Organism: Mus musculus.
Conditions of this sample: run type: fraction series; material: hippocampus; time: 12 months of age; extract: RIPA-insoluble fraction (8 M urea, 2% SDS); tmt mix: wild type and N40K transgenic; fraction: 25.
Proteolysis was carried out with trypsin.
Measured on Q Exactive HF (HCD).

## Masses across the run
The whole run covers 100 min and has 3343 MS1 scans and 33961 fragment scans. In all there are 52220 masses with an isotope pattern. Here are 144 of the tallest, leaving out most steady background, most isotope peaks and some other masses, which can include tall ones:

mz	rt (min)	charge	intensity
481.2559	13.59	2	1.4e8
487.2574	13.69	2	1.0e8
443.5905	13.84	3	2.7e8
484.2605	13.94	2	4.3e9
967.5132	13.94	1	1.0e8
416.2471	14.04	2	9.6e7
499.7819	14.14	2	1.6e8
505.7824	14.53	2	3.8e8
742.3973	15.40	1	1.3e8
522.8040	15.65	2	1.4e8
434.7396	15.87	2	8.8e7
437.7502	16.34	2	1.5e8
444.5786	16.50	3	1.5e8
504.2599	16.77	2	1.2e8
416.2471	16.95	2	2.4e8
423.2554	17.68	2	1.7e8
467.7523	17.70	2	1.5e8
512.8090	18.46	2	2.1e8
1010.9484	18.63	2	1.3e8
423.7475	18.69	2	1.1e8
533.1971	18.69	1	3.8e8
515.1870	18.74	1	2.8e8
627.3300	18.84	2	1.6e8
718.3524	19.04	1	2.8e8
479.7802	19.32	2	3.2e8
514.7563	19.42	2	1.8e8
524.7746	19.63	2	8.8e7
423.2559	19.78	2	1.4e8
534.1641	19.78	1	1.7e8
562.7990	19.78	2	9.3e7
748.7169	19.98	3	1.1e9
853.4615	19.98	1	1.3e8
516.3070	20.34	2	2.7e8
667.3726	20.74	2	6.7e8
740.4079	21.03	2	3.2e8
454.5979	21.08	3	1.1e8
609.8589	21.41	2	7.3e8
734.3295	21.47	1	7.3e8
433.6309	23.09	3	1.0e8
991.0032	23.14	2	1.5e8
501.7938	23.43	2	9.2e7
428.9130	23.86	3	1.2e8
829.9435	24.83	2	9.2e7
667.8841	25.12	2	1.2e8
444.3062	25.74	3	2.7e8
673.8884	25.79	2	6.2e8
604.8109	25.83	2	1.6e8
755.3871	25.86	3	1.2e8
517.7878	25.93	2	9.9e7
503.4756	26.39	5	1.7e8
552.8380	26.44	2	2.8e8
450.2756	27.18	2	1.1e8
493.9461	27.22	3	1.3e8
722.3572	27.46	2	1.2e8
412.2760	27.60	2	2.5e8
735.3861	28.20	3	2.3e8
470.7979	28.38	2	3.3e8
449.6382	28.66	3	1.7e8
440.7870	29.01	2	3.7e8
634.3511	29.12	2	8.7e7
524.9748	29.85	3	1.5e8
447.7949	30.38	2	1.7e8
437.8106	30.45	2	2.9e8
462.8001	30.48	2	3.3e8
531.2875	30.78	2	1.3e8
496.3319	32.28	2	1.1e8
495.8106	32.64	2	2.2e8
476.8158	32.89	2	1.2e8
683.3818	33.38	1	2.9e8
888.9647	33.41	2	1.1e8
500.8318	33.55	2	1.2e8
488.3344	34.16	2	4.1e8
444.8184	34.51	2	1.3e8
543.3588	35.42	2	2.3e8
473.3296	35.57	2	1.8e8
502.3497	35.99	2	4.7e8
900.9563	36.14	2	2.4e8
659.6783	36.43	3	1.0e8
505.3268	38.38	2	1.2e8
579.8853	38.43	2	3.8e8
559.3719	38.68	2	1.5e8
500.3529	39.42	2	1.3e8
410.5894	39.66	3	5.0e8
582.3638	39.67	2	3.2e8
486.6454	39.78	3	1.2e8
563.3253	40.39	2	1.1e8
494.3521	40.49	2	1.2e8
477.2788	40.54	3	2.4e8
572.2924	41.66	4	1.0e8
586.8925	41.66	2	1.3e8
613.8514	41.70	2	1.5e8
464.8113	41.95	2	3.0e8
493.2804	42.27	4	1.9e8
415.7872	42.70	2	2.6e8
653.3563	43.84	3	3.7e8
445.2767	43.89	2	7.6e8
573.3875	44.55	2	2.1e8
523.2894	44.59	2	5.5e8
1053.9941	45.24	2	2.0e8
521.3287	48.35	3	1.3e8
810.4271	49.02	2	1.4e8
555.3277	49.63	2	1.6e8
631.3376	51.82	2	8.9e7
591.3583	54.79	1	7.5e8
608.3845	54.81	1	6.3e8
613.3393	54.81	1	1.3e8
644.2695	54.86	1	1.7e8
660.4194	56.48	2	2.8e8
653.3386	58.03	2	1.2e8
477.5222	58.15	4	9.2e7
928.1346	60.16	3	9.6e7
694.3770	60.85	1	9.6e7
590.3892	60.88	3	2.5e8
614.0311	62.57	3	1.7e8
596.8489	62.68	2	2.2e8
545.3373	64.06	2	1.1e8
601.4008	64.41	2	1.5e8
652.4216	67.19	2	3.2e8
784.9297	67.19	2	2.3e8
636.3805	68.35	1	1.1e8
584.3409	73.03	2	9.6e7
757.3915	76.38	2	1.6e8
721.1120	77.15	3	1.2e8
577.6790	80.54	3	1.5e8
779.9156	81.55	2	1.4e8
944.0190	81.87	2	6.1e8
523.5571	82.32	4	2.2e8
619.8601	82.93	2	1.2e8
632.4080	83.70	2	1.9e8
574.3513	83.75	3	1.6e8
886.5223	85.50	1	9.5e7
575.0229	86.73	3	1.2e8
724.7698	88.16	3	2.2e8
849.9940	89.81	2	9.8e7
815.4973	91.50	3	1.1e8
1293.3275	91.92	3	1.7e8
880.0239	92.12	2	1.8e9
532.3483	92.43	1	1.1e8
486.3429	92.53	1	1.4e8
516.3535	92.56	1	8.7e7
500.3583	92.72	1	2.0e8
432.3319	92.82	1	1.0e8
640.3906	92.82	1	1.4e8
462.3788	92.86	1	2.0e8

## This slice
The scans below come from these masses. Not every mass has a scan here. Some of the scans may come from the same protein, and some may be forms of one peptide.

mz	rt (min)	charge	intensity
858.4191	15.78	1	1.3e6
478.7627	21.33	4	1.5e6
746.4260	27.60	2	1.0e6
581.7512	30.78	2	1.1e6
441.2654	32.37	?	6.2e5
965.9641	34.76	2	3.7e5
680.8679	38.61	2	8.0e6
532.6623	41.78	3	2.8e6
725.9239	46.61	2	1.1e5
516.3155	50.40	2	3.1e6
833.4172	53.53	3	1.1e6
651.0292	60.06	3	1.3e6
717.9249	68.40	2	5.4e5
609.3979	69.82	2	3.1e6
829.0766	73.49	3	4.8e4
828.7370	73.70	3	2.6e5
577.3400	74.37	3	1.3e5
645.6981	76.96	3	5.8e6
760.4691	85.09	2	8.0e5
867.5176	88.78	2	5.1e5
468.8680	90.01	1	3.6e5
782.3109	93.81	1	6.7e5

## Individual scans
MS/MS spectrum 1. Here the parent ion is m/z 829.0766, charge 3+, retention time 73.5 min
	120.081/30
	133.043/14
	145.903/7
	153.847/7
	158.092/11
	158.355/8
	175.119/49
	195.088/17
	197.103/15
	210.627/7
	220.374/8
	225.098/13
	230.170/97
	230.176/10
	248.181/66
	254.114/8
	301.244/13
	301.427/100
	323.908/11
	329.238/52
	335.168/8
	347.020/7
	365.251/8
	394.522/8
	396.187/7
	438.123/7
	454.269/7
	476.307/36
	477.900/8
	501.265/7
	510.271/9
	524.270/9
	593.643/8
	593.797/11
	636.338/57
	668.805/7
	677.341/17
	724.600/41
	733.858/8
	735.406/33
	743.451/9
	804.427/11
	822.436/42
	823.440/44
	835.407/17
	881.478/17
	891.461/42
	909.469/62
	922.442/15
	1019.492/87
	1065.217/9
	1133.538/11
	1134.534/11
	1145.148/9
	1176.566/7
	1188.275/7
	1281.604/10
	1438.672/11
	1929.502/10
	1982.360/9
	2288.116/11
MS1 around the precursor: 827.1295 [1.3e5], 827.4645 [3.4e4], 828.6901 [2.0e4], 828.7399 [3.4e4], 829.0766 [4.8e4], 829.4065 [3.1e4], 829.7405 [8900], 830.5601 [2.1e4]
Peptide call: (+229.16)-VFC(+57.02)VSSHGTFNPSSAAC(+57.02)LASR at M+1
Estimated probability: 0.98
Fragment matches:
120.08	immonium F
133.04	immonium C(cam)
158.09	y1-NH3
175.12	y1
195.09	int. HG
197.10	int. SH-CO
225.10	int. SH
230.17	cleaved tag
301.24	a1
329.24	b1
476.31	b2
593.80	b9-H2O^2
636.34	b3
677.34	y6
735.41	b4
804.43	b5-H2O
822.44	b5
823.44	b5 iso1
835.41	y8
881.48	a6
891.46	b6-H2O
909.47	b6
922.44	y9
1019.49	y10
1133.54	y11
1134.53	y11 iso1
1438.67	y14

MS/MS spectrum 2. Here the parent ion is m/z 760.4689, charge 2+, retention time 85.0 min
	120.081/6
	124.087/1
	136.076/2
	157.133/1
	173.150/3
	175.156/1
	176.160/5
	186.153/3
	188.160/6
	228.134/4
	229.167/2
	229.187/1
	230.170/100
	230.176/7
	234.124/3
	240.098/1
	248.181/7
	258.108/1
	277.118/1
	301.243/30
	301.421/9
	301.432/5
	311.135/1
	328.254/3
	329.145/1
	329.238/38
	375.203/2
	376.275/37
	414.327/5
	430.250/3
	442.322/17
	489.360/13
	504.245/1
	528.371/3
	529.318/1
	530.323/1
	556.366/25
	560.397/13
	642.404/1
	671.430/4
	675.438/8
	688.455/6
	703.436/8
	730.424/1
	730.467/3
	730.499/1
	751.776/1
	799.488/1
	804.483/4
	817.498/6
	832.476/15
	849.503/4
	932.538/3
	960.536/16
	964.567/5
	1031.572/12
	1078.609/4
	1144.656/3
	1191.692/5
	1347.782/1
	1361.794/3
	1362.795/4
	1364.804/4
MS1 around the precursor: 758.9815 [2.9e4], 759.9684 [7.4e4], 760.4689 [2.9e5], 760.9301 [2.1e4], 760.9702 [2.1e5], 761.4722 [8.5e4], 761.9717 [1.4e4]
Peptide call: (+229.16)-VLNFEQAIK(+229.16)
Estimated probability: 0.99
Fragment matches:
120.08	immonium F
228.13	int. LN
230.17	cleaved tag
240.10	int. EQ-H2O
258.11	int. EQ
277.12	int. FE
301.24	a1
311.14	int. EQA-H2O
329.15	int. EQA
329.24	b1
375.20	int. LNF
376.28	y1
414.33	a2
442.32	b2
489.36	y2
504.25	int. LNFE
528.37	a3
556.37	b3
560.40	y3
671.43	y4-NH3
675.44	a4
688.46	y4
703.44	b4
799.49	y5-H2O
804.48	a5
817.50	y5
832.48	b5
932.54	a6
960.54	b6
964.57	y6
1031.57	b7
1078.61	y7
1144.66	b8
1191.69	y8

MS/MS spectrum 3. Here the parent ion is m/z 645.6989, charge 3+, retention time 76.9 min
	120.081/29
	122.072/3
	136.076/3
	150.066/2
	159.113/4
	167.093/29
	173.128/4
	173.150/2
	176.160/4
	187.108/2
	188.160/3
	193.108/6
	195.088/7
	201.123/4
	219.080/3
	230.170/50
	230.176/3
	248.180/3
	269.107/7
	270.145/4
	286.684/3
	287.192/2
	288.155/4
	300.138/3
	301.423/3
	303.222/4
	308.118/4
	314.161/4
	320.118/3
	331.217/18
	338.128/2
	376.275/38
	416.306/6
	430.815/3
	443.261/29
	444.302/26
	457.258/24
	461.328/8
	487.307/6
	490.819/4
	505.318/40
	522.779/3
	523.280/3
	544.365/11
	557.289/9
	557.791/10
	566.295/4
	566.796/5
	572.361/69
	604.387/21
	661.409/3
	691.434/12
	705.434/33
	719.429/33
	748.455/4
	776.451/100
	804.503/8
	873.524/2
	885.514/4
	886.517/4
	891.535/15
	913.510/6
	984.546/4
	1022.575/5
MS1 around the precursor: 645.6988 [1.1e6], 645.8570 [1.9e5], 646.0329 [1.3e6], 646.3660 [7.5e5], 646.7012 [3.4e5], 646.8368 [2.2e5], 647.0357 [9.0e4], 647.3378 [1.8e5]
Peptide call: (+229.16)-TLQFGHMSVTVEK(+229.16)
Estimated probability: 0.99
Fragment matches:
120.08	immonium F
159.11	int. SV-CO
167.09	int. GH-CO
173.13	int. VT-CO
187.11	int. SV
195.09	int. GH
201.12	int. VT
219.08	int. MS
230.17	cleaved tag
269.11	int. HM
270.15	int. SVT-H2O
288.16	int. SVT
303.22	a1
331.22	b1
376.28	y1
416.31	a2
444.30	b2
457.26	b6^2
487.31	y2-H2O
505.32	y2
522.78	b7^2
523.28	b7^2 iso1
544.37	a3
557.29	b8-H2O^2
557.79	b8-H2O^2 iso1
566.30	b8^2
566.80	b8^2 iso1
572.36	b3
604.39	y3
691.43	a4
705.43	y4
719.43	b4
748.46	a5
776.45	b5
804.50	y5
873.52	y6-H2O
885.51	a6
886.52	a6 iso1
891.54	y6
913.51	b6
1022.58	y7

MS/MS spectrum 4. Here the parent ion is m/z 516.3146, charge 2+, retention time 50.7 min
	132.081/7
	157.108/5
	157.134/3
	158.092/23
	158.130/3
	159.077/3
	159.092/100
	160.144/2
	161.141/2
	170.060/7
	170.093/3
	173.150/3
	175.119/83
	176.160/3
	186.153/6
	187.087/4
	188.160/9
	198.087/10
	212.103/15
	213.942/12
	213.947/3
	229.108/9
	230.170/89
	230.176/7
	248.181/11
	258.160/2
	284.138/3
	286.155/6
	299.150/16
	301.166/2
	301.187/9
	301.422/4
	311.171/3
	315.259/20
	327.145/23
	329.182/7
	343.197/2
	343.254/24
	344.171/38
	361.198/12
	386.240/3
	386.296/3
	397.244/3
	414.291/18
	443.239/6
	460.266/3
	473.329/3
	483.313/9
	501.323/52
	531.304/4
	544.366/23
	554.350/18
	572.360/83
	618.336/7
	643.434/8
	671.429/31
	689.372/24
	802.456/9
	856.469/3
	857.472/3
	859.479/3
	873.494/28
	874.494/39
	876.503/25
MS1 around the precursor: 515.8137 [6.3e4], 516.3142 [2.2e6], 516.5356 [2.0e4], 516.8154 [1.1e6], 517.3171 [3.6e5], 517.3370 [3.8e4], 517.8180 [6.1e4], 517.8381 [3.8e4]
Peptide call: (+229.16)-IASAVWR
Estimated probability: 0.99
Fragment matches:
157.11	y1-H2O
158.09	y1-NH3
159.08	int. AS
159.09	immonium W
175.12	y1
230.17	cleaved tag
258.16	int. VW-CO
286.16	int. VW
315.26	a1
329.18	int. ASAV
343.25	b1
344.17	y2-NH3
361.20	y2
386.30	a2
414.29	b2
443.24	y3-NH3
460.27	y3
473.33	a3
483.31	b3-H2O
501.32	b3
531.30	y4
544.37	a4
554.35	b4-H2O
572.36	b4
618.34	y5
643.43	a5
671.43	b5
689.37	y6

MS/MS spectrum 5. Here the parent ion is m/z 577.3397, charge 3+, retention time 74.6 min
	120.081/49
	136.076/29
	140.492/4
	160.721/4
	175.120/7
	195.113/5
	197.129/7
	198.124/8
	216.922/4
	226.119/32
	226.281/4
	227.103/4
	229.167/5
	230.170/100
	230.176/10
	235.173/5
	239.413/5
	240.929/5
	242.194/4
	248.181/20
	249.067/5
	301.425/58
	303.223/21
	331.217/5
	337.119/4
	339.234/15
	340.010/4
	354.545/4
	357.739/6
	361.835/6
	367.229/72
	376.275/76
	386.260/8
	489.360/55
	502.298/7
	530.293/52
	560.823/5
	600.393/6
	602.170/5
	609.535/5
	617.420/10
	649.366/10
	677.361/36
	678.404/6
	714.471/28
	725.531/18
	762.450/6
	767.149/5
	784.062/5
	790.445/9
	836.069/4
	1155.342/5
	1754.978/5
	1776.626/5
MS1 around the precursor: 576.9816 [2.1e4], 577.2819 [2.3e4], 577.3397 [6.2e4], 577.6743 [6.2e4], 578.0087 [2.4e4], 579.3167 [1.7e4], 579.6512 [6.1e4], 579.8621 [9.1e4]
Peptide call: (+229.16)-HYFLEPPQLK(+229.16)
Estimated probability: 0.99
Fragment matches:
120.08	immonium F
136.08	immonium Y
195.11	int. PP
198.12	int. PQ-CO
226.12	int. PQ
227.10	int. EP
230.17	cleaved tag
339.23	a1
357.74	y4^2
367.23	b1
376.28	y1
489.36	y2
502.30	a2
530.29	b2
600.39	y3-NH3
617.42	y3
649.37	a3
677.36	b3
714.47	y4
762.45	a4
790.45	b4

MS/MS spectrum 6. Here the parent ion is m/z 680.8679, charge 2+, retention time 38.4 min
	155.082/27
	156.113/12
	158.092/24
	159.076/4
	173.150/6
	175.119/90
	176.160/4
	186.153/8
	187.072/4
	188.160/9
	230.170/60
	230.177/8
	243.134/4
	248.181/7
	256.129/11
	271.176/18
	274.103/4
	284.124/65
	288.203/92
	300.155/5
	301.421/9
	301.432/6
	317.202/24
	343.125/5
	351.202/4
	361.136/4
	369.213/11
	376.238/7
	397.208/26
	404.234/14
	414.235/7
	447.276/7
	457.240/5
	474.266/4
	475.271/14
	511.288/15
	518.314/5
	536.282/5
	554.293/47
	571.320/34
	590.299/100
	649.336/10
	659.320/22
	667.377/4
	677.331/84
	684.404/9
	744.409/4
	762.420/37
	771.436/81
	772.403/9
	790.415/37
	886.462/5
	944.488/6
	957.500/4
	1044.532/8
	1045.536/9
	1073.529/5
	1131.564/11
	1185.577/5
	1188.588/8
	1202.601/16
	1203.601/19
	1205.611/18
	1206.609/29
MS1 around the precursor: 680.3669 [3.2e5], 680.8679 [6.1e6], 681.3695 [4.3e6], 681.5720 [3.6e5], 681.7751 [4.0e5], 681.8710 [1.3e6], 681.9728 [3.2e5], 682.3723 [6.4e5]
Peptide call: (+229.16)-SSADSLPGELR
Estimated probability: 0.99
Fragment matches:
155.08	int. PG
158.09	y1-NH3
159.08	int. SA
175.12	y1
187.07	int. AD
230.17	cleaved tag
243.13	int. EL
271.18	y2-NH3
274.10	int. SAD
284.12	int. PGE
288.20	y2
300.16	int. GEL
317.20	b1
361.14	int. SADS
376.24	a2
397.21	int. LPGE
404.23	b2
447.28	a3
457.24	y4-NH3
474.27	y4
475.27	b3
554.29	y5-NH3
571.32	y5
590.30	b4
649.34	a5
659.32	b5-H2O
667.38	y6-NH3
677.33	b5
684.40	y6
762.42	a6
771.44	y7
772.40	b6-H2O
790.42	b6
886.46	y8
944.49	b8
957.50	y9
1044.53	y10
1045.54	a9
1073.53	b9

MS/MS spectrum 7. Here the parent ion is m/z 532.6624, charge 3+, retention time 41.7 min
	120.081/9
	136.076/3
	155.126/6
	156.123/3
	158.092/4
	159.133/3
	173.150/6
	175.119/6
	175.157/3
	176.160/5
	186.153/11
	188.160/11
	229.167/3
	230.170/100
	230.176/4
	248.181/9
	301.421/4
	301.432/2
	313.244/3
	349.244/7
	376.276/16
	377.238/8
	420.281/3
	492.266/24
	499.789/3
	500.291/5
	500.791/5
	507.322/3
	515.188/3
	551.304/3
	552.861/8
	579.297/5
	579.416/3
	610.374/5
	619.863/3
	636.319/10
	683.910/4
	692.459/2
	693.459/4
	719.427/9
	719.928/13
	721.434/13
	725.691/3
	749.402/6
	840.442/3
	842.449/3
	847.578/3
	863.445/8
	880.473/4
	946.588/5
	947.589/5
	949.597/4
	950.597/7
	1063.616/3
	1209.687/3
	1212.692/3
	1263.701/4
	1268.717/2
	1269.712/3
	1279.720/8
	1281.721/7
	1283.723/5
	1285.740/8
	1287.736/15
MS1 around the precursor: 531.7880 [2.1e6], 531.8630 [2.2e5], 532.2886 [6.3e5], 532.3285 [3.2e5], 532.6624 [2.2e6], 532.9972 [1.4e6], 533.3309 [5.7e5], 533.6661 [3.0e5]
Peptide call: (+229.16)-FDSGLNK(+229.16)K(+229.16)
Estimated probability: 0.99
Fragment matches:
120.08	immonium F
230.17	cleaved tag
349.24	a1
376.28	y1
377.24	b1
492.27	b2
551.30	a3
552.86	y6^2
579.30	b3
610.37	y7^2
636.32	b4
749.40	b5
847.58	y3
863.45	b6

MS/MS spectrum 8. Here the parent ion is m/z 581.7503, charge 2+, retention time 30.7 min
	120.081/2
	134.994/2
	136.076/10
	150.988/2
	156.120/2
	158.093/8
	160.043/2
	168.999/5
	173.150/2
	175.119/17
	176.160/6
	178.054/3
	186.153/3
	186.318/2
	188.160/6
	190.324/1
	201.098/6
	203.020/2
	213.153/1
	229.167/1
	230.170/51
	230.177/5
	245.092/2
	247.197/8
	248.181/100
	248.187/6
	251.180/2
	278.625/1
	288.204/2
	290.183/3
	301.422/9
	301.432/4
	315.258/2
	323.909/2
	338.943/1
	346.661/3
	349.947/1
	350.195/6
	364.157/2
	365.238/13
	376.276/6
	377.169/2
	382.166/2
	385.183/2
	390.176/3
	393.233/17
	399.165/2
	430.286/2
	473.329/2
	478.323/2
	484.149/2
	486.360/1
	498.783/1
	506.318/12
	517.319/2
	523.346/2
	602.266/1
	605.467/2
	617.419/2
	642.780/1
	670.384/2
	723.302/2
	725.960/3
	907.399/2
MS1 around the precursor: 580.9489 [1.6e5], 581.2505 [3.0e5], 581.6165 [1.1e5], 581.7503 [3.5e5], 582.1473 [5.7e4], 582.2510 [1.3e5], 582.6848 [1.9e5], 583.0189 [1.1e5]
Peptide call: none found

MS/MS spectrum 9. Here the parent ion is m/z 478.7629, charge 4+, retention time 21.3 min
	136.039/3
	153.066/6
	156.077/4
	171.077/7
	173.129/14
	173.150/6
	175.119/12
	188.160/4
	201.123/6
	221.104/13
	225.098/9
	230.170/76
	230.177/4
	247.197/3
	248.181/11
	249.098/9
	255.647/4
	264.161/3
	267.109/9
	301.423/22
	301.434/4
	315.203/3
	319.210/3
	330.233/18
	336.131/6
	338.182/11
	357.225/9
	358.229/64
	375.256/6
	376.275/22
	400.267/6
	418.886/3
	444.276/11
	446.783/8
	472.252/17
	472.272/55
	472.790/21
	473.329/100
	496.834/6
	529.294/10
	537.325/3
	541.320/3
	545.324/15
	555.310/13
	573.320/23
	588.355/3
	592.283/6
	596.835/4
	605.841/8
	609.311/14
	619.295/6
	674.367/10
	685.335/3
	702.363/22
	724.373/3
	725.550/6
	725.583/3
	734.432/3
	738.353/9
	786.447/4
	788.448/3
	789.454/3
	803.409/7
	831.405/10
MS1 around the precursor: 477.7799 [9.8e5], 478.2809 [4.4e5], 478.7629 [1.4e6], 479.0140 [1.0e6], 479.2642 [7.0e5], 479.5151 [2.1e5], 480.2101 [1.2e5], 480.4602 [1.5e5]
Peptide call: (+229.16)-QNTEEHSLRDPK(+229.16)
Estimated probability: 0.99
Fragment matches:
173.13	int. SL-CO
201.12	int. SL
225.10	int. HS
230.17	cleaved tag
249.10	int. EH-H2O
267.11	int. EH
330.23	a1
338.18	int. HSL
357.23	int. SLR
358.23	b1
376.28	y1
444.28	a2
472.25	int. SLRD
472.27	b2
472.79	y6^2
473.33	y2
541.32	y7^2
545.32	a3
555.31	b3-H2O
573.32	b3
588.36	y3
596.84	y8-H2O^2
605.84	y8^2
674.37	a4
685.34	b4-NH3
702.36	b4
803.41	a5
831.41	b5

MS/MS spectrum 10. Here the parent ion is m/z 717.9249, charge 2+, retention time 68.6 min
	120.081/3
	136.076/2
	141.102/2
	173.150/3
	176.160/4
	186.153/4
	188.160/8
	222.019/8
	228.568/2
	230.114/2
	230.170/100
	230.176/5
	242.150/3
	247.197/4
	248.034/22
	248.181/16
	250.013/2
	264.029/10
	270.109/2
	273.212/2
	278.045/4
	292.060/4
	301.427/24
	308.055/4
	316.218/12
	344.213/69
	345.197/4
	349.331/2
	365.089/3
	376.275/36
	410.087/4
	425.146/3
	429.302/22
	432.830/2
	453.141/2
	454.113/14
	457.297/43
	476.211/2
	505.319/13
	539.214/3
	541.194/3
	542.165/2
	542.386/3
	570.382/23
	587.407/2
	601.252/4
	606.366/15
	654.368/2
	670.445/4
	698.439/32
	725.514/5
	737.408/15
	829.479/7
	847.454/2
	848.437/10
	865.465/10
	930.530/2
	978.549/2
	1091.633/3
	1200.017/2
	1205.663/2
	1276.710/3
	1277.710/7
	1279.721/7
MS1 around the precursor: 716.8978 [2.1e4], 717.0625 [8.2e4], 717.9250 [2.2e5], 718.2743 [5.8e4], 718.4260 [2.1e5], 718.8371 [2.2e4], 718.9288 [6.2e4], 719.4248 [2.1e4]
Peptide call: (+229.16)-NLLQMTEK(+229.16)
Estimated probability: 0.99
Fragment matches:
230.17	cleaved tag
242.15	int. LQ
316.22	a1
344.21	b1
376.28	y1
429.30	a2
457.30	b2
505.32	y2
542.39	a3
570.38	b3
606.37	y3
670.45	a4
698.44	b4
737.41	y4
829.48	b5
847.45	y5-H2O
848.44	y5-NH3
865.47	y5
930.53	b6
978.55	y6
1091.63	y7

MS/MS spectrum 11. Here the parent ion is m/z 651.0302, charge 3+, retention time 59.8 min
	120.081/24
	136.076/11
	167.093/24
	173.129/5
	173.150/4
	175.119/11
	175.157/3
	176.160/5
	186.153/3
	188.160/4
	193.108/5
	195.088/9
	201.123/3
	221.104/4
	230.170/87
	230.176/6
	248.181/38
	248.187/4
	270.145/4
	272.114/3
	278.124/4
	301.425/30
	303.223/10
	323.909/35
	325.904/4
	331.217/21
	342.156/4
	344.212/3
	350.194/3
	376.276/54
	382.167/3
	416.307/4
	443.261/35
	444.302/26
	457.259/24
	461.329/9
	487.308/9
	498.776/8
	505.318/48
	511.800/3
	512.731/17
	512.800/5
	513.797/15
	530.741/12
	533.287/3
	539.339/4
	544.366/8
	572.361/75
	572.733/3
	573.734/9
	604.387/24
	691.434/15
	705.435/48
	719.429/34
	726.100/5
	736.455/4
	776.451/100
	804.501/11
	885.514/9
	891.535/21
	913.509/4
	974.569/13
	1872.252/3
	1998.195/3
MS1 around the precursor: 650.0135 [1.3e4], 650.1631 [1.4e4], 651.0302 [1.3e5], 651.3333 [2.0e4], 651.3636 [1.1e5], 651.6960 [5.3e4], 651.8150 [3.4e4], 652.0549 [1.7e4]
Compared with scan 3, the neutral mass is about 15.99 Da heavier. Recurring here: that scan's b6, b6^2, y1, y2, y3, y4, y5 and y6.
Peptide call: (+229.16)-TLQFGHM(+15.99)SVTVEK(+229.16)
Estimated probability: 0.99
Fragment matches:
120.08	immonium F
167.09	int. GH-CO
173.13	int. VT-CO
195.09	int. GH
201.12	int. VT
230.17	cleaved tag
303.22	a1
331.22	b1
342.16	int. FGH
344.21	y4-H2O^2
376.28	y1
416.31	a2
444.30	b2
457.26	b6^2
487.31	y2-H2O
505.32	y2
544.37	a3
572.36	b3
604.39	y3
691.43	a4
705.44	y4
719.43	b4
776.45	b5
804.50	y5
885.51	a6
891.54	y6
913.51	b6
974.57	y7-CH4SO

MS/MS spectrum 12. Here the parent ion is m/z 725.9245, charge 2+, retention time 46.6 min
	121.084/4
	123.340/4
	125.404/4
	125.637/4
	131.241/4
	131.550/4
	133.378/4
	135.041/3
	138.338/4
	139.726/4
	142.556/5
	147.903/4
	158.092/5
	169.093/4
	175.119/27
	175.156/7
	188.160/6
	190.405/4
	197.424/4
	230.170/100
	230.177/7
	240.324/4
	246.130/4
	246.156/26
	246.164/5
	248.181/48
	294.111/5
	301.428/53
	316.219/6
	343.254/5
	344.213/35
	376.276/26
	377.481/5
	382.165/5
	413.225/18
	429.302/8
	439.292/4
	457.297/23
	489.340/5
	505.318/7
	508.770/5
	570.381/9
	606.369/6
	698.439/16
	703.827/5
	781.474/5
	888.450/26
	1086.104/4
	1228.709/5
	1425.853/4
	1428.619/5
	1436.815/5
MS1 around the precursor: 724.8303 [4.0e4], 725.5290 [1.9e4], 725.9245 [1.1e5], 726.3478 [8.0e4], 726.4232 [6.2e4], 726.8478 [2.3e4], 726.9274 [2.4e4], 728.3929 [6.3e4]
Compared with scan 10, this peptide measures about 16.00 Da heavier. The peaks in common include that scan's b1, b2, b3, b4, y1, y2 and y3.
Peptide call: (+229.16)-NLLQM(+15.99)TEK(+229.16)
Estimated probability: 0.99
Fragment matches:
230.17	cleaved tag
316.22	a1
344.21	b1
376.28	y1
429.30	a2
439.29	b2-H2O
457.30	b2
505.32	y2
570.38	b3
606.37	y3
698.44	b4
781.47	b5-CH4SO

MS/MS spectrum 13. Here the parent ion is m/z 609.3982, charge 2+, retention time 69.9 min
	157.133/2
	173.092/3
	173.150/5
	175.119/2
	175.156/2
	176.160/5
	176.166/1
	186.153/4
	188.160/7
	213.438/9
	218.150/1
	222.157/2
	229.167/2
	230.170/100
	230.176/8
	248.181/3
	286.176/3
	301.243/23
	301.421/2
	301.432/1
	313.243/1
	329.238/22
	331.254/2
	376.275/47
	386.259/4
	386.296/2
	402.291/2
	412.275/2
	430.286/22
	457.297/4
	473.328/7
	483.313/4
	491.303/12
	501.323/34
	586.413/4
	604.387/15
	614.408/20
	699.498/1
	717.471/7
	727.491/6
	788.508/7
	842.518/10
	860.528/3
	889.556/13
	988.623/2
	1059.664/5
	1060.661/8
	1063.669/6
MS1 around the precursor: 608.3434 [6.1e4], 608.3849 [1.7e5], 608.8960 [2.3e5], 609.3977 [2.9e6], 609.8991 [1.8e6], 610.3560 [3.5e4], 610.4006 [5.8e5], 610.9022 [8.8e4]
Peptide call: (+229.16)-VTAILDK(+229.16)
Estimated probability: 0.99
Fragment matches:
173.09	int. TA
230.17	cleaved tag
286.18	int. TAI
301.24	a1
329.24	b1
376.28	y1
402.29	a2
412.28	b2-H2O
430.29	b2
473.33	a3
483.31	b3-H2O
491.30	y2
501.32	b3
586.41	a4
604.39	y3
614.41	b4
699.50	a5
717.47	y4
727.49	b5
788.51	y5
842.52	b6
889.56	y6

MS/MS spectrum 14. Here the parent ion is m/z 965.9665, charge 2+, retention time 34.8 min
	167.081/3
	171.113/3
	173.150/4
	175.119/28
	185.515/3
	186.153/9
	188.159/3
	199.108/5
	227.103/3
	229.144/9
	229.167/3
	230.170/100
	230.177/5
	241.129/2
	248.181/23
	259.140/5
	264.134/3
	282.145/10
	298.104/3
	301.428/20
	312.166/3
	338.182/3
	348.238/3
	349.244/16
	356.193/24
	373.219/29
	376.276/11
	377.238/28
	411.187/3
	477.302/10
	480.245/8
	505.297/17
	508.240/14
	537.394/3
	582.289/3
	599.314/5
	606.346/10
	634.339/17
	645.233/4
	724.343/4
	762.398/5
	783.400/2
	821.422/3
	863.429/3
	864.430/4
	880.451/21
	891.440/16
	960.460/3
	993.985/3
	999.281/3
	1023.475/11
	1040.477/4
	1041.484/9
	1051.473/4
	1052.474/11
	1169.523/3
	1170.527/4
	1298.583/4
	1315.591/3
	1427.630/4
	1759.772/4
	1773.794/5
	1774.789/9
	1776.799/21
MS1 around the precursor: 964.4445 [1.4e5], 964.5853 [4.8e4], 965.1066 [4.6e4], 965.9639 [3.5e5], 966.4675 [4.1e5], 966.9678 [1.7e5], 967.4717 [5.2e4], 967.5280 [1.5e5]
Peptide call: (+229.16)-FQEQEC(+57.02)PPSPEPTR
Estimated probability: 0.99
Fragment matches:
171.11	int. PT-CO
175.12	y1
199.11	int. PT
227.10	int. PE
230.17	cleaved tag
259.14	y2-NH3
264.13	int. PPS-H2O
282.15	int. PPS
349.24	a1
356.19	y3-NH3
373.22	y3
377.24	b1
411.19	int. PSPE
477.30	a2
505.30	b2
508.24	int. PPSPE
582.29	y5-NH3
599.31	y5
606.35	a3
634.34	b3
762.40	b4
783.40	y7
863.43	y8-NH3
880.45	y8
891.44	b5
1023.48	a6
1040.48	y9
1051.47	b6
1169.52	y10
1315.59	b9-NH3

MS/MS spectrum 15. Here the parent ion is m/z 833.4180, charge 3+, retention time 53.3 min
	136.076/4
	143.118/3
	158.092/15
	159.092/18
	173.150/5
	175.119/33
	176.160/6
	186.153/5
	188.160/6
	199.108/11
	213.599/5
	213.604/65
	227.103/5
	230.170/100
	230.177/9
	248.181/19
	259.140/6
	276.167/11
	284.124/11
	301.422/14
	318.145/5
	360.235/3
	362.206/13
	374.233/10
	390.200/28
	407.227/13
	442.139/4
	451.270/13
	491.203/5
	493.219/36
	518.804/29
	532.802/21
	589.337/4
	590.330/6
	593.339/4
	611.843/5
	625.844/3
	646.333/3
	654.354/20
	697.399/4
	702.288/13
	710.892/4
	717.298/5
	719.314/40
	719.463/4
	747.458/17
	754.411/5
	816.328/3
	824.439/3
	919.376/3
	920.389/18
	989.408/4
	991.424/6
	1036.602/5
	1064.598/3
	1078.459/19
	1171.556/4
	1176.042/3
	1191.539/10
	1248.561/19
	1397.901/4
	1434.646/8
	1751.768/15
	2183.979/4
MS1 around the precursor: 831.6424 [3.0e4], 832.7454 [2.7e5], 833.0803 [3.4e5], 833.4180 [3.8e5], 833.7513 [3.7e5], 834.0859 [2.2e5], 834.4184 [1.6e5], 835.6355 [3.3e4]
Peptide call: (+229.16)-C(+57.02)K(+229.16)PGYWGLSASNPEGC(+57.02)TR
Estimated probability: 0.99
Fragment matches:
136.08	immonium Y
158.09	y1-NH3
159.09	immonium W
175.12	y1
199.11	int. PE-CO
227.10	int. PE
230.17	cleaved tag
259.14	y2-NH3
276.17	y2
284.12	int. PEG
318.15	int. PGY
362.21	a1
374.23	b2^2
390.20	b1
451.27	b4^2
493.22	y4
532.80	b5^2
625.84	b6^2
654.35	b7^2
702.29	y6-NH3
710.89	b8^2
719.31	y6
719.46	a2
747.46	b2
754.41	b9^2
816.33	y7-NH3
824.44	b11-H2O^2
920.39	y8
991.42	y9
1036.60	a5
1064.60	b5
1078.46	y10
1191.54	y11
1248.56	y12
1434.65	y13
1751.77	y16

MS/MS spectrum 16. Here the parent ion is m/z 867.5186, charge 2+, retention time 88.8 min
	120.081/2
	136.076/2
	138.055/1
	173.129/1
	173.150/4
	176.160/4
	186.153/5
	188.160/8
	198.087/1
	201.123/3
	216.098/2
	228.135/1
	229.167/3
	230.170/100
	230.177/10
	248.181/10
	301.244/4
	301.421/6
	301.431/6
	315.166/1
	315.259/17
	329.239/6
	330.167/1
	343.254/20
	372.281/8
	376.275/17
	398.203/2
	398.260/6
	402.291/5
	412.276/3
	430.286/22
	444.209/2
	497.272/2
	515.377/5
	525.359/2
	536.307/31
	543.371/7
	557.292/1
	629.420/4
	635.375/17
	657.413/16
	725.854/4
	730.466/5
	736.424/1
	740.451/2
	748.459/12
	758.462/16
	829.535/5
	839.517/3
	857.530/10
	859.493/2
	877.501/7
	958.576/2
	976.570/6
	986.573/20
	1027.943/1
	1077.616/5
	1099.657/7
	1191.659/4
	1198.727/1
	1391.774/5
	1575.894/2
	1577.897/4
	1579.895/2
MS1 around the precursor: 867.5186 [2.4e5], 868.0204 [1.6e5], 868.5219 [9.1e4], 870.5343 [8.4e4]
Peptide call: (+229.16)-LSLNTVELVC(+57.02)K(+229.16)
Estimated probability: 0.99
Fragment matches:
173.13	int. SL-CO
198.09	int. NT-H2O
201.12	int. SL
216.10	int. NT
228.14	int. LN
230.17	cleaved tag
315.17	int. SLN
315.26	a1
330.17	int. TVE
343.25	b1
376.28	y1
402.29	a2
412.28	b2-H2O
430.29	b2
444.21	int. NTVE
515.38	a3
525.36	b3-H2O
536.31	y2
543.37	b3
629.42	a4
635.38	y3
657.41	b4
730.47	a5
740.45	b5-H2O
748.46	y4
758.46	b5
829.54	a6
839.52	b6-H2O
857.53	b6
859.49	y5-H2O
877.50	y5
958.58	a7
976.57	y6
986.57	b7
1077.62	y7
1099.66	b8
1191.66	y8
1198.73	b9
1391.77	y10

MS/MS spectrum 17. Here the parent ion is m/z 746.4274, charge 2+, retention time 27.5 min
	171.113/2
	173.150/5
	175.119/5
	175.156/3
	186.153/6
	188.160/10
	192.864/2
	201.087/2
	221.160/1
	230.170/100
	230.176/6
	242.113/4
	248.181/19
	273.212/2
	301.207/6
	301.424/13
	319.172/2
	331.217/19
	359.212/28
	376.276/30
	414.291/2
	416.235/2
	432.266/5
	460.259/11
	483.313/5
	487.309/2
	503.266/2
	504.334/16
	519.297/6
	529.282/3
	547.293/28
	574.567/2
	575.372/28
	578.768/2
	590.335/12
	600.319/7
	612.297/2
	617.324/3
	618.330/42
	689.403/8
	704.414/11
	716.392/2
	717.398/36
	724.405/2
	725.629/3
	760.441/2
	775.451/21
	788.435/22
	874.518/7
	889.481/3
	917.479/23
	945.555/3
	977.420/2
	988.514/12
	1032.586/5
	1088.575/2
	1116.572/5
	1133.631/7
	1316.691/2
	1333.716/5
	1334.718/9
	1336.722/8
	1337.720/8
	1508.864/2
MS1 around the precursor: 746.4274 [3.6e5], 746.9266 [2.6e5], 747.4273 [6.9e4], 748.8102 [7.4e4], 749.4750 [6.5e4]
Peptide call: (+229.16)-ETSAVAEAQK(+229.16)
Estimated probability: 0.99
Fragment matches:
171.11	int. AV
201.09	int. AE
230.17	cleaved tag
331.22	a1
359.21	b1
376.28	y1
432.27	a2
460.26	b2
487.31	y2-NH3
504.33	y2
519.30	a3
529.28	b3-H2O
547.29	b3
575.37	y3
590.34	a4
600.32	b4-H2O
618.33	b4
689.40	a5
704.41	y4
717.40	b5
760.44	a6
775.45	y5
788.44	b6
874.52	y6
889.48	a7
917.48	b7
945.56	y7
988.51	b8
1032.59	y8
1088.58	a9
1116.57	b9
1133.63	y9

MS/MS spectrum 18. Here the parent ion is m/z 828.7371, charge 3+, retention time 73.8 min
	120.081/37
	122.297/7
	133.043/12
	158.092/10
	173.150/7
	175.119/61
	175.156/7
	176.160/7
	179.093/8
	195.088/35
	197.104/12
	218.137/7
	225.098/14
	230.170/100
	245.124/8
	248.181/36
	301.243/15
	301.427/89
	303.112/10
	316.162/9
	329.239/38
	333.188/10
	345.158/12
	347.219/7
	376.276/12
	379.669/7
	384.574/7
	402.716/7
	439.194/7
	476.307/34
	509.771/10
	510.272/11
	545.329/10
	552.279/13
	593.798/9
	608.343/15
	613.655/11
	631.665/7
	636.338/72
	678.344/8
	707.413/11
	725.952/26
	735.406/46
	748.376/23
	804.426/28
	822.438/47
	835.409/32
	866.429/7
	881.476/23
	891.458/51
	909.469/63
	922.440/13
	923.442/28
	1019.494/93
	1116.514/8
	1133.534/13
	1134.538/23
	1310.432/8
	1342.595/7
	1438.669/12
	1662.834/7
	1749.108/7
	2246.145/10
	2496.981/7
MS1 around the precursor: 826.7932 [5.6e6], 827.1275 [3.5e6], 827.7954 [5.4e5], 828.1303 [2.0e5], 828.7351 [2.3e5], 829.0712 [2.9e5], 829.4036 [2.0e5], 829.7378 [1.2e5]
Peptide call: (+229.16)-VFC(+57.02)VSSHGTFNPSSAAC(+57.02)LASR
Estimated probability: 0.99
Fragment matches:
120.08	immonium F
133.04	immonium C(cam)
158.09	y1-NH3
175.12	y1
195.09	int. HG
197.10	int. SH-CO
225.10	int. SH
230.17	cleaved tag
245.12	y2-NH3
301.24	a1
303.11	int. AAC(+57.02)
316.16	y3-NH3
329.24	b1
333.19	y3
345.16	int. AC(+57.02)L
476.31	b2
552.28	b8^2
593.80	b9-H2O^2
608.34	a3
636.34	b3
707.41	a4
735.41	b4
748.38	y7
804.43	b5-H2O
822.44	b5
835.41	y8
881.48	a6
891.46	b6-H2O
909.47	b6
922.44	y9
1019.49	y10
1116.51	y11-NH3
1133.53	y11
1438.67	y14

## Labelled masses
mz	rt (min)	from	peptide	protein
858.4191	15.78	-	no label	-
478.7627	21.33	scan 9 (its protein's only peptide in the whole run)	(+229.16)-QNTEEHSLRDPK(+229.16)	Slc39a12 (rests on one peptide)
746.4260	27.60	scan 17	(+229.16)-ETSAVAEAQK(+229.16)	Naa35
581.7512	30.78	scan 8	no label	-
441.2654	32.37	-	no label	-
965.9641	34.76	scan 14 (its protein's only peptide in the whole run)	(+229.16)-FQEQEC(+57.02)PPSPEPTR	Rras2 (rests on one peptide)
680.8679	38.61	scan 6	(+229.16)-SSADSLPGELR	a variant or close relative of Ncoa5
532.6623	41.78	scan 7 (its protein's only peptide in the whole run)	(+229.16)-FDSGLNK(+229.16)K(+229.16)	Atp1b3 (rests on one peptide)
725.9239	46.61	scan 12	(+229.16)-NLLQM(+15.99)TEK(+229.16)	Nf1
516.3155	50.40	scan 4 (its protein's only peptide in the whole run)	(+229.16)-IASAVWR	Mdga1 (rests on one peptide)
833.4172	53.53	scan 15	(+229.16)-C(+57.02)K(+229.16)PGYWGLSASNPEGC(+57.02)TR	Lama5
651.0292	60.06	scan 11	(+229.16)-TLQFGHM(+15.99)SVTVEK(+229.16)	Lama5
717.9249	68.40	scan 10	(+229.16)-NLLQMTEK(+229.16)	Nf1
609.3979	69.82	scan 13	(+229.16)-VTAILDK(+229.16)	Nf1
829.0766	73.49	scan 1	(+229.16)-VFC(+57.02)VSSHGTFNPSSAAC(+57.02)LASR at M+1	Lama5
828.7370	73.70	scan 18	(+229.16)-VFC(+57.02)VSSHGTFNPSSAAC(+57.02)LASR	Lama5
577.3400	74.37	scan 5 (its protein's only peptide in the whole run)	(+229.16)-HYFLEPPQLK(+229.16)	Mboat2 (rests on one peptide)
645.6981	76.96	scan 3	(+229.16)-TLQFGHMSVTVEK(+229.16)	Lama5
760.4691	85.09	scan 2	(+229.16)-VLNFEQAIK(+229.16)	Naa35
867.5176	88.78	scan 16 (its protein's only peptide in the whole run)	(+229.16)-LSLNTVELVC(+57.02)K(+229.16)	Unc5c (rests on one peptide)
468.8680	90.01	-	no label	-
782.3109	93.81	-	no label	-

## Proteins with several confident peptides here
- Scans 1, 3, 11, 15 and 18: 3 peptides of Laminin subunit alpha-5 (Lama5, Q61001). These scans cover residues 764-781, 1209-1229 and 2840-2852 of its 3718 residues.
- Scans 2 and 17: 2 peptides of N-alpha-acetyltransferase 35, NatC auxiliary subunit (Naa35, Q6PHQ8). These scans cover residues 83-91 and 254-263 of its 725 residues.
- Scans 10, 12 and 13: 2 peptides of Neurofibromin (Nf1, Q04690). These scans cover residues 1340-1347 and 1973-1979 of its 2841 residues.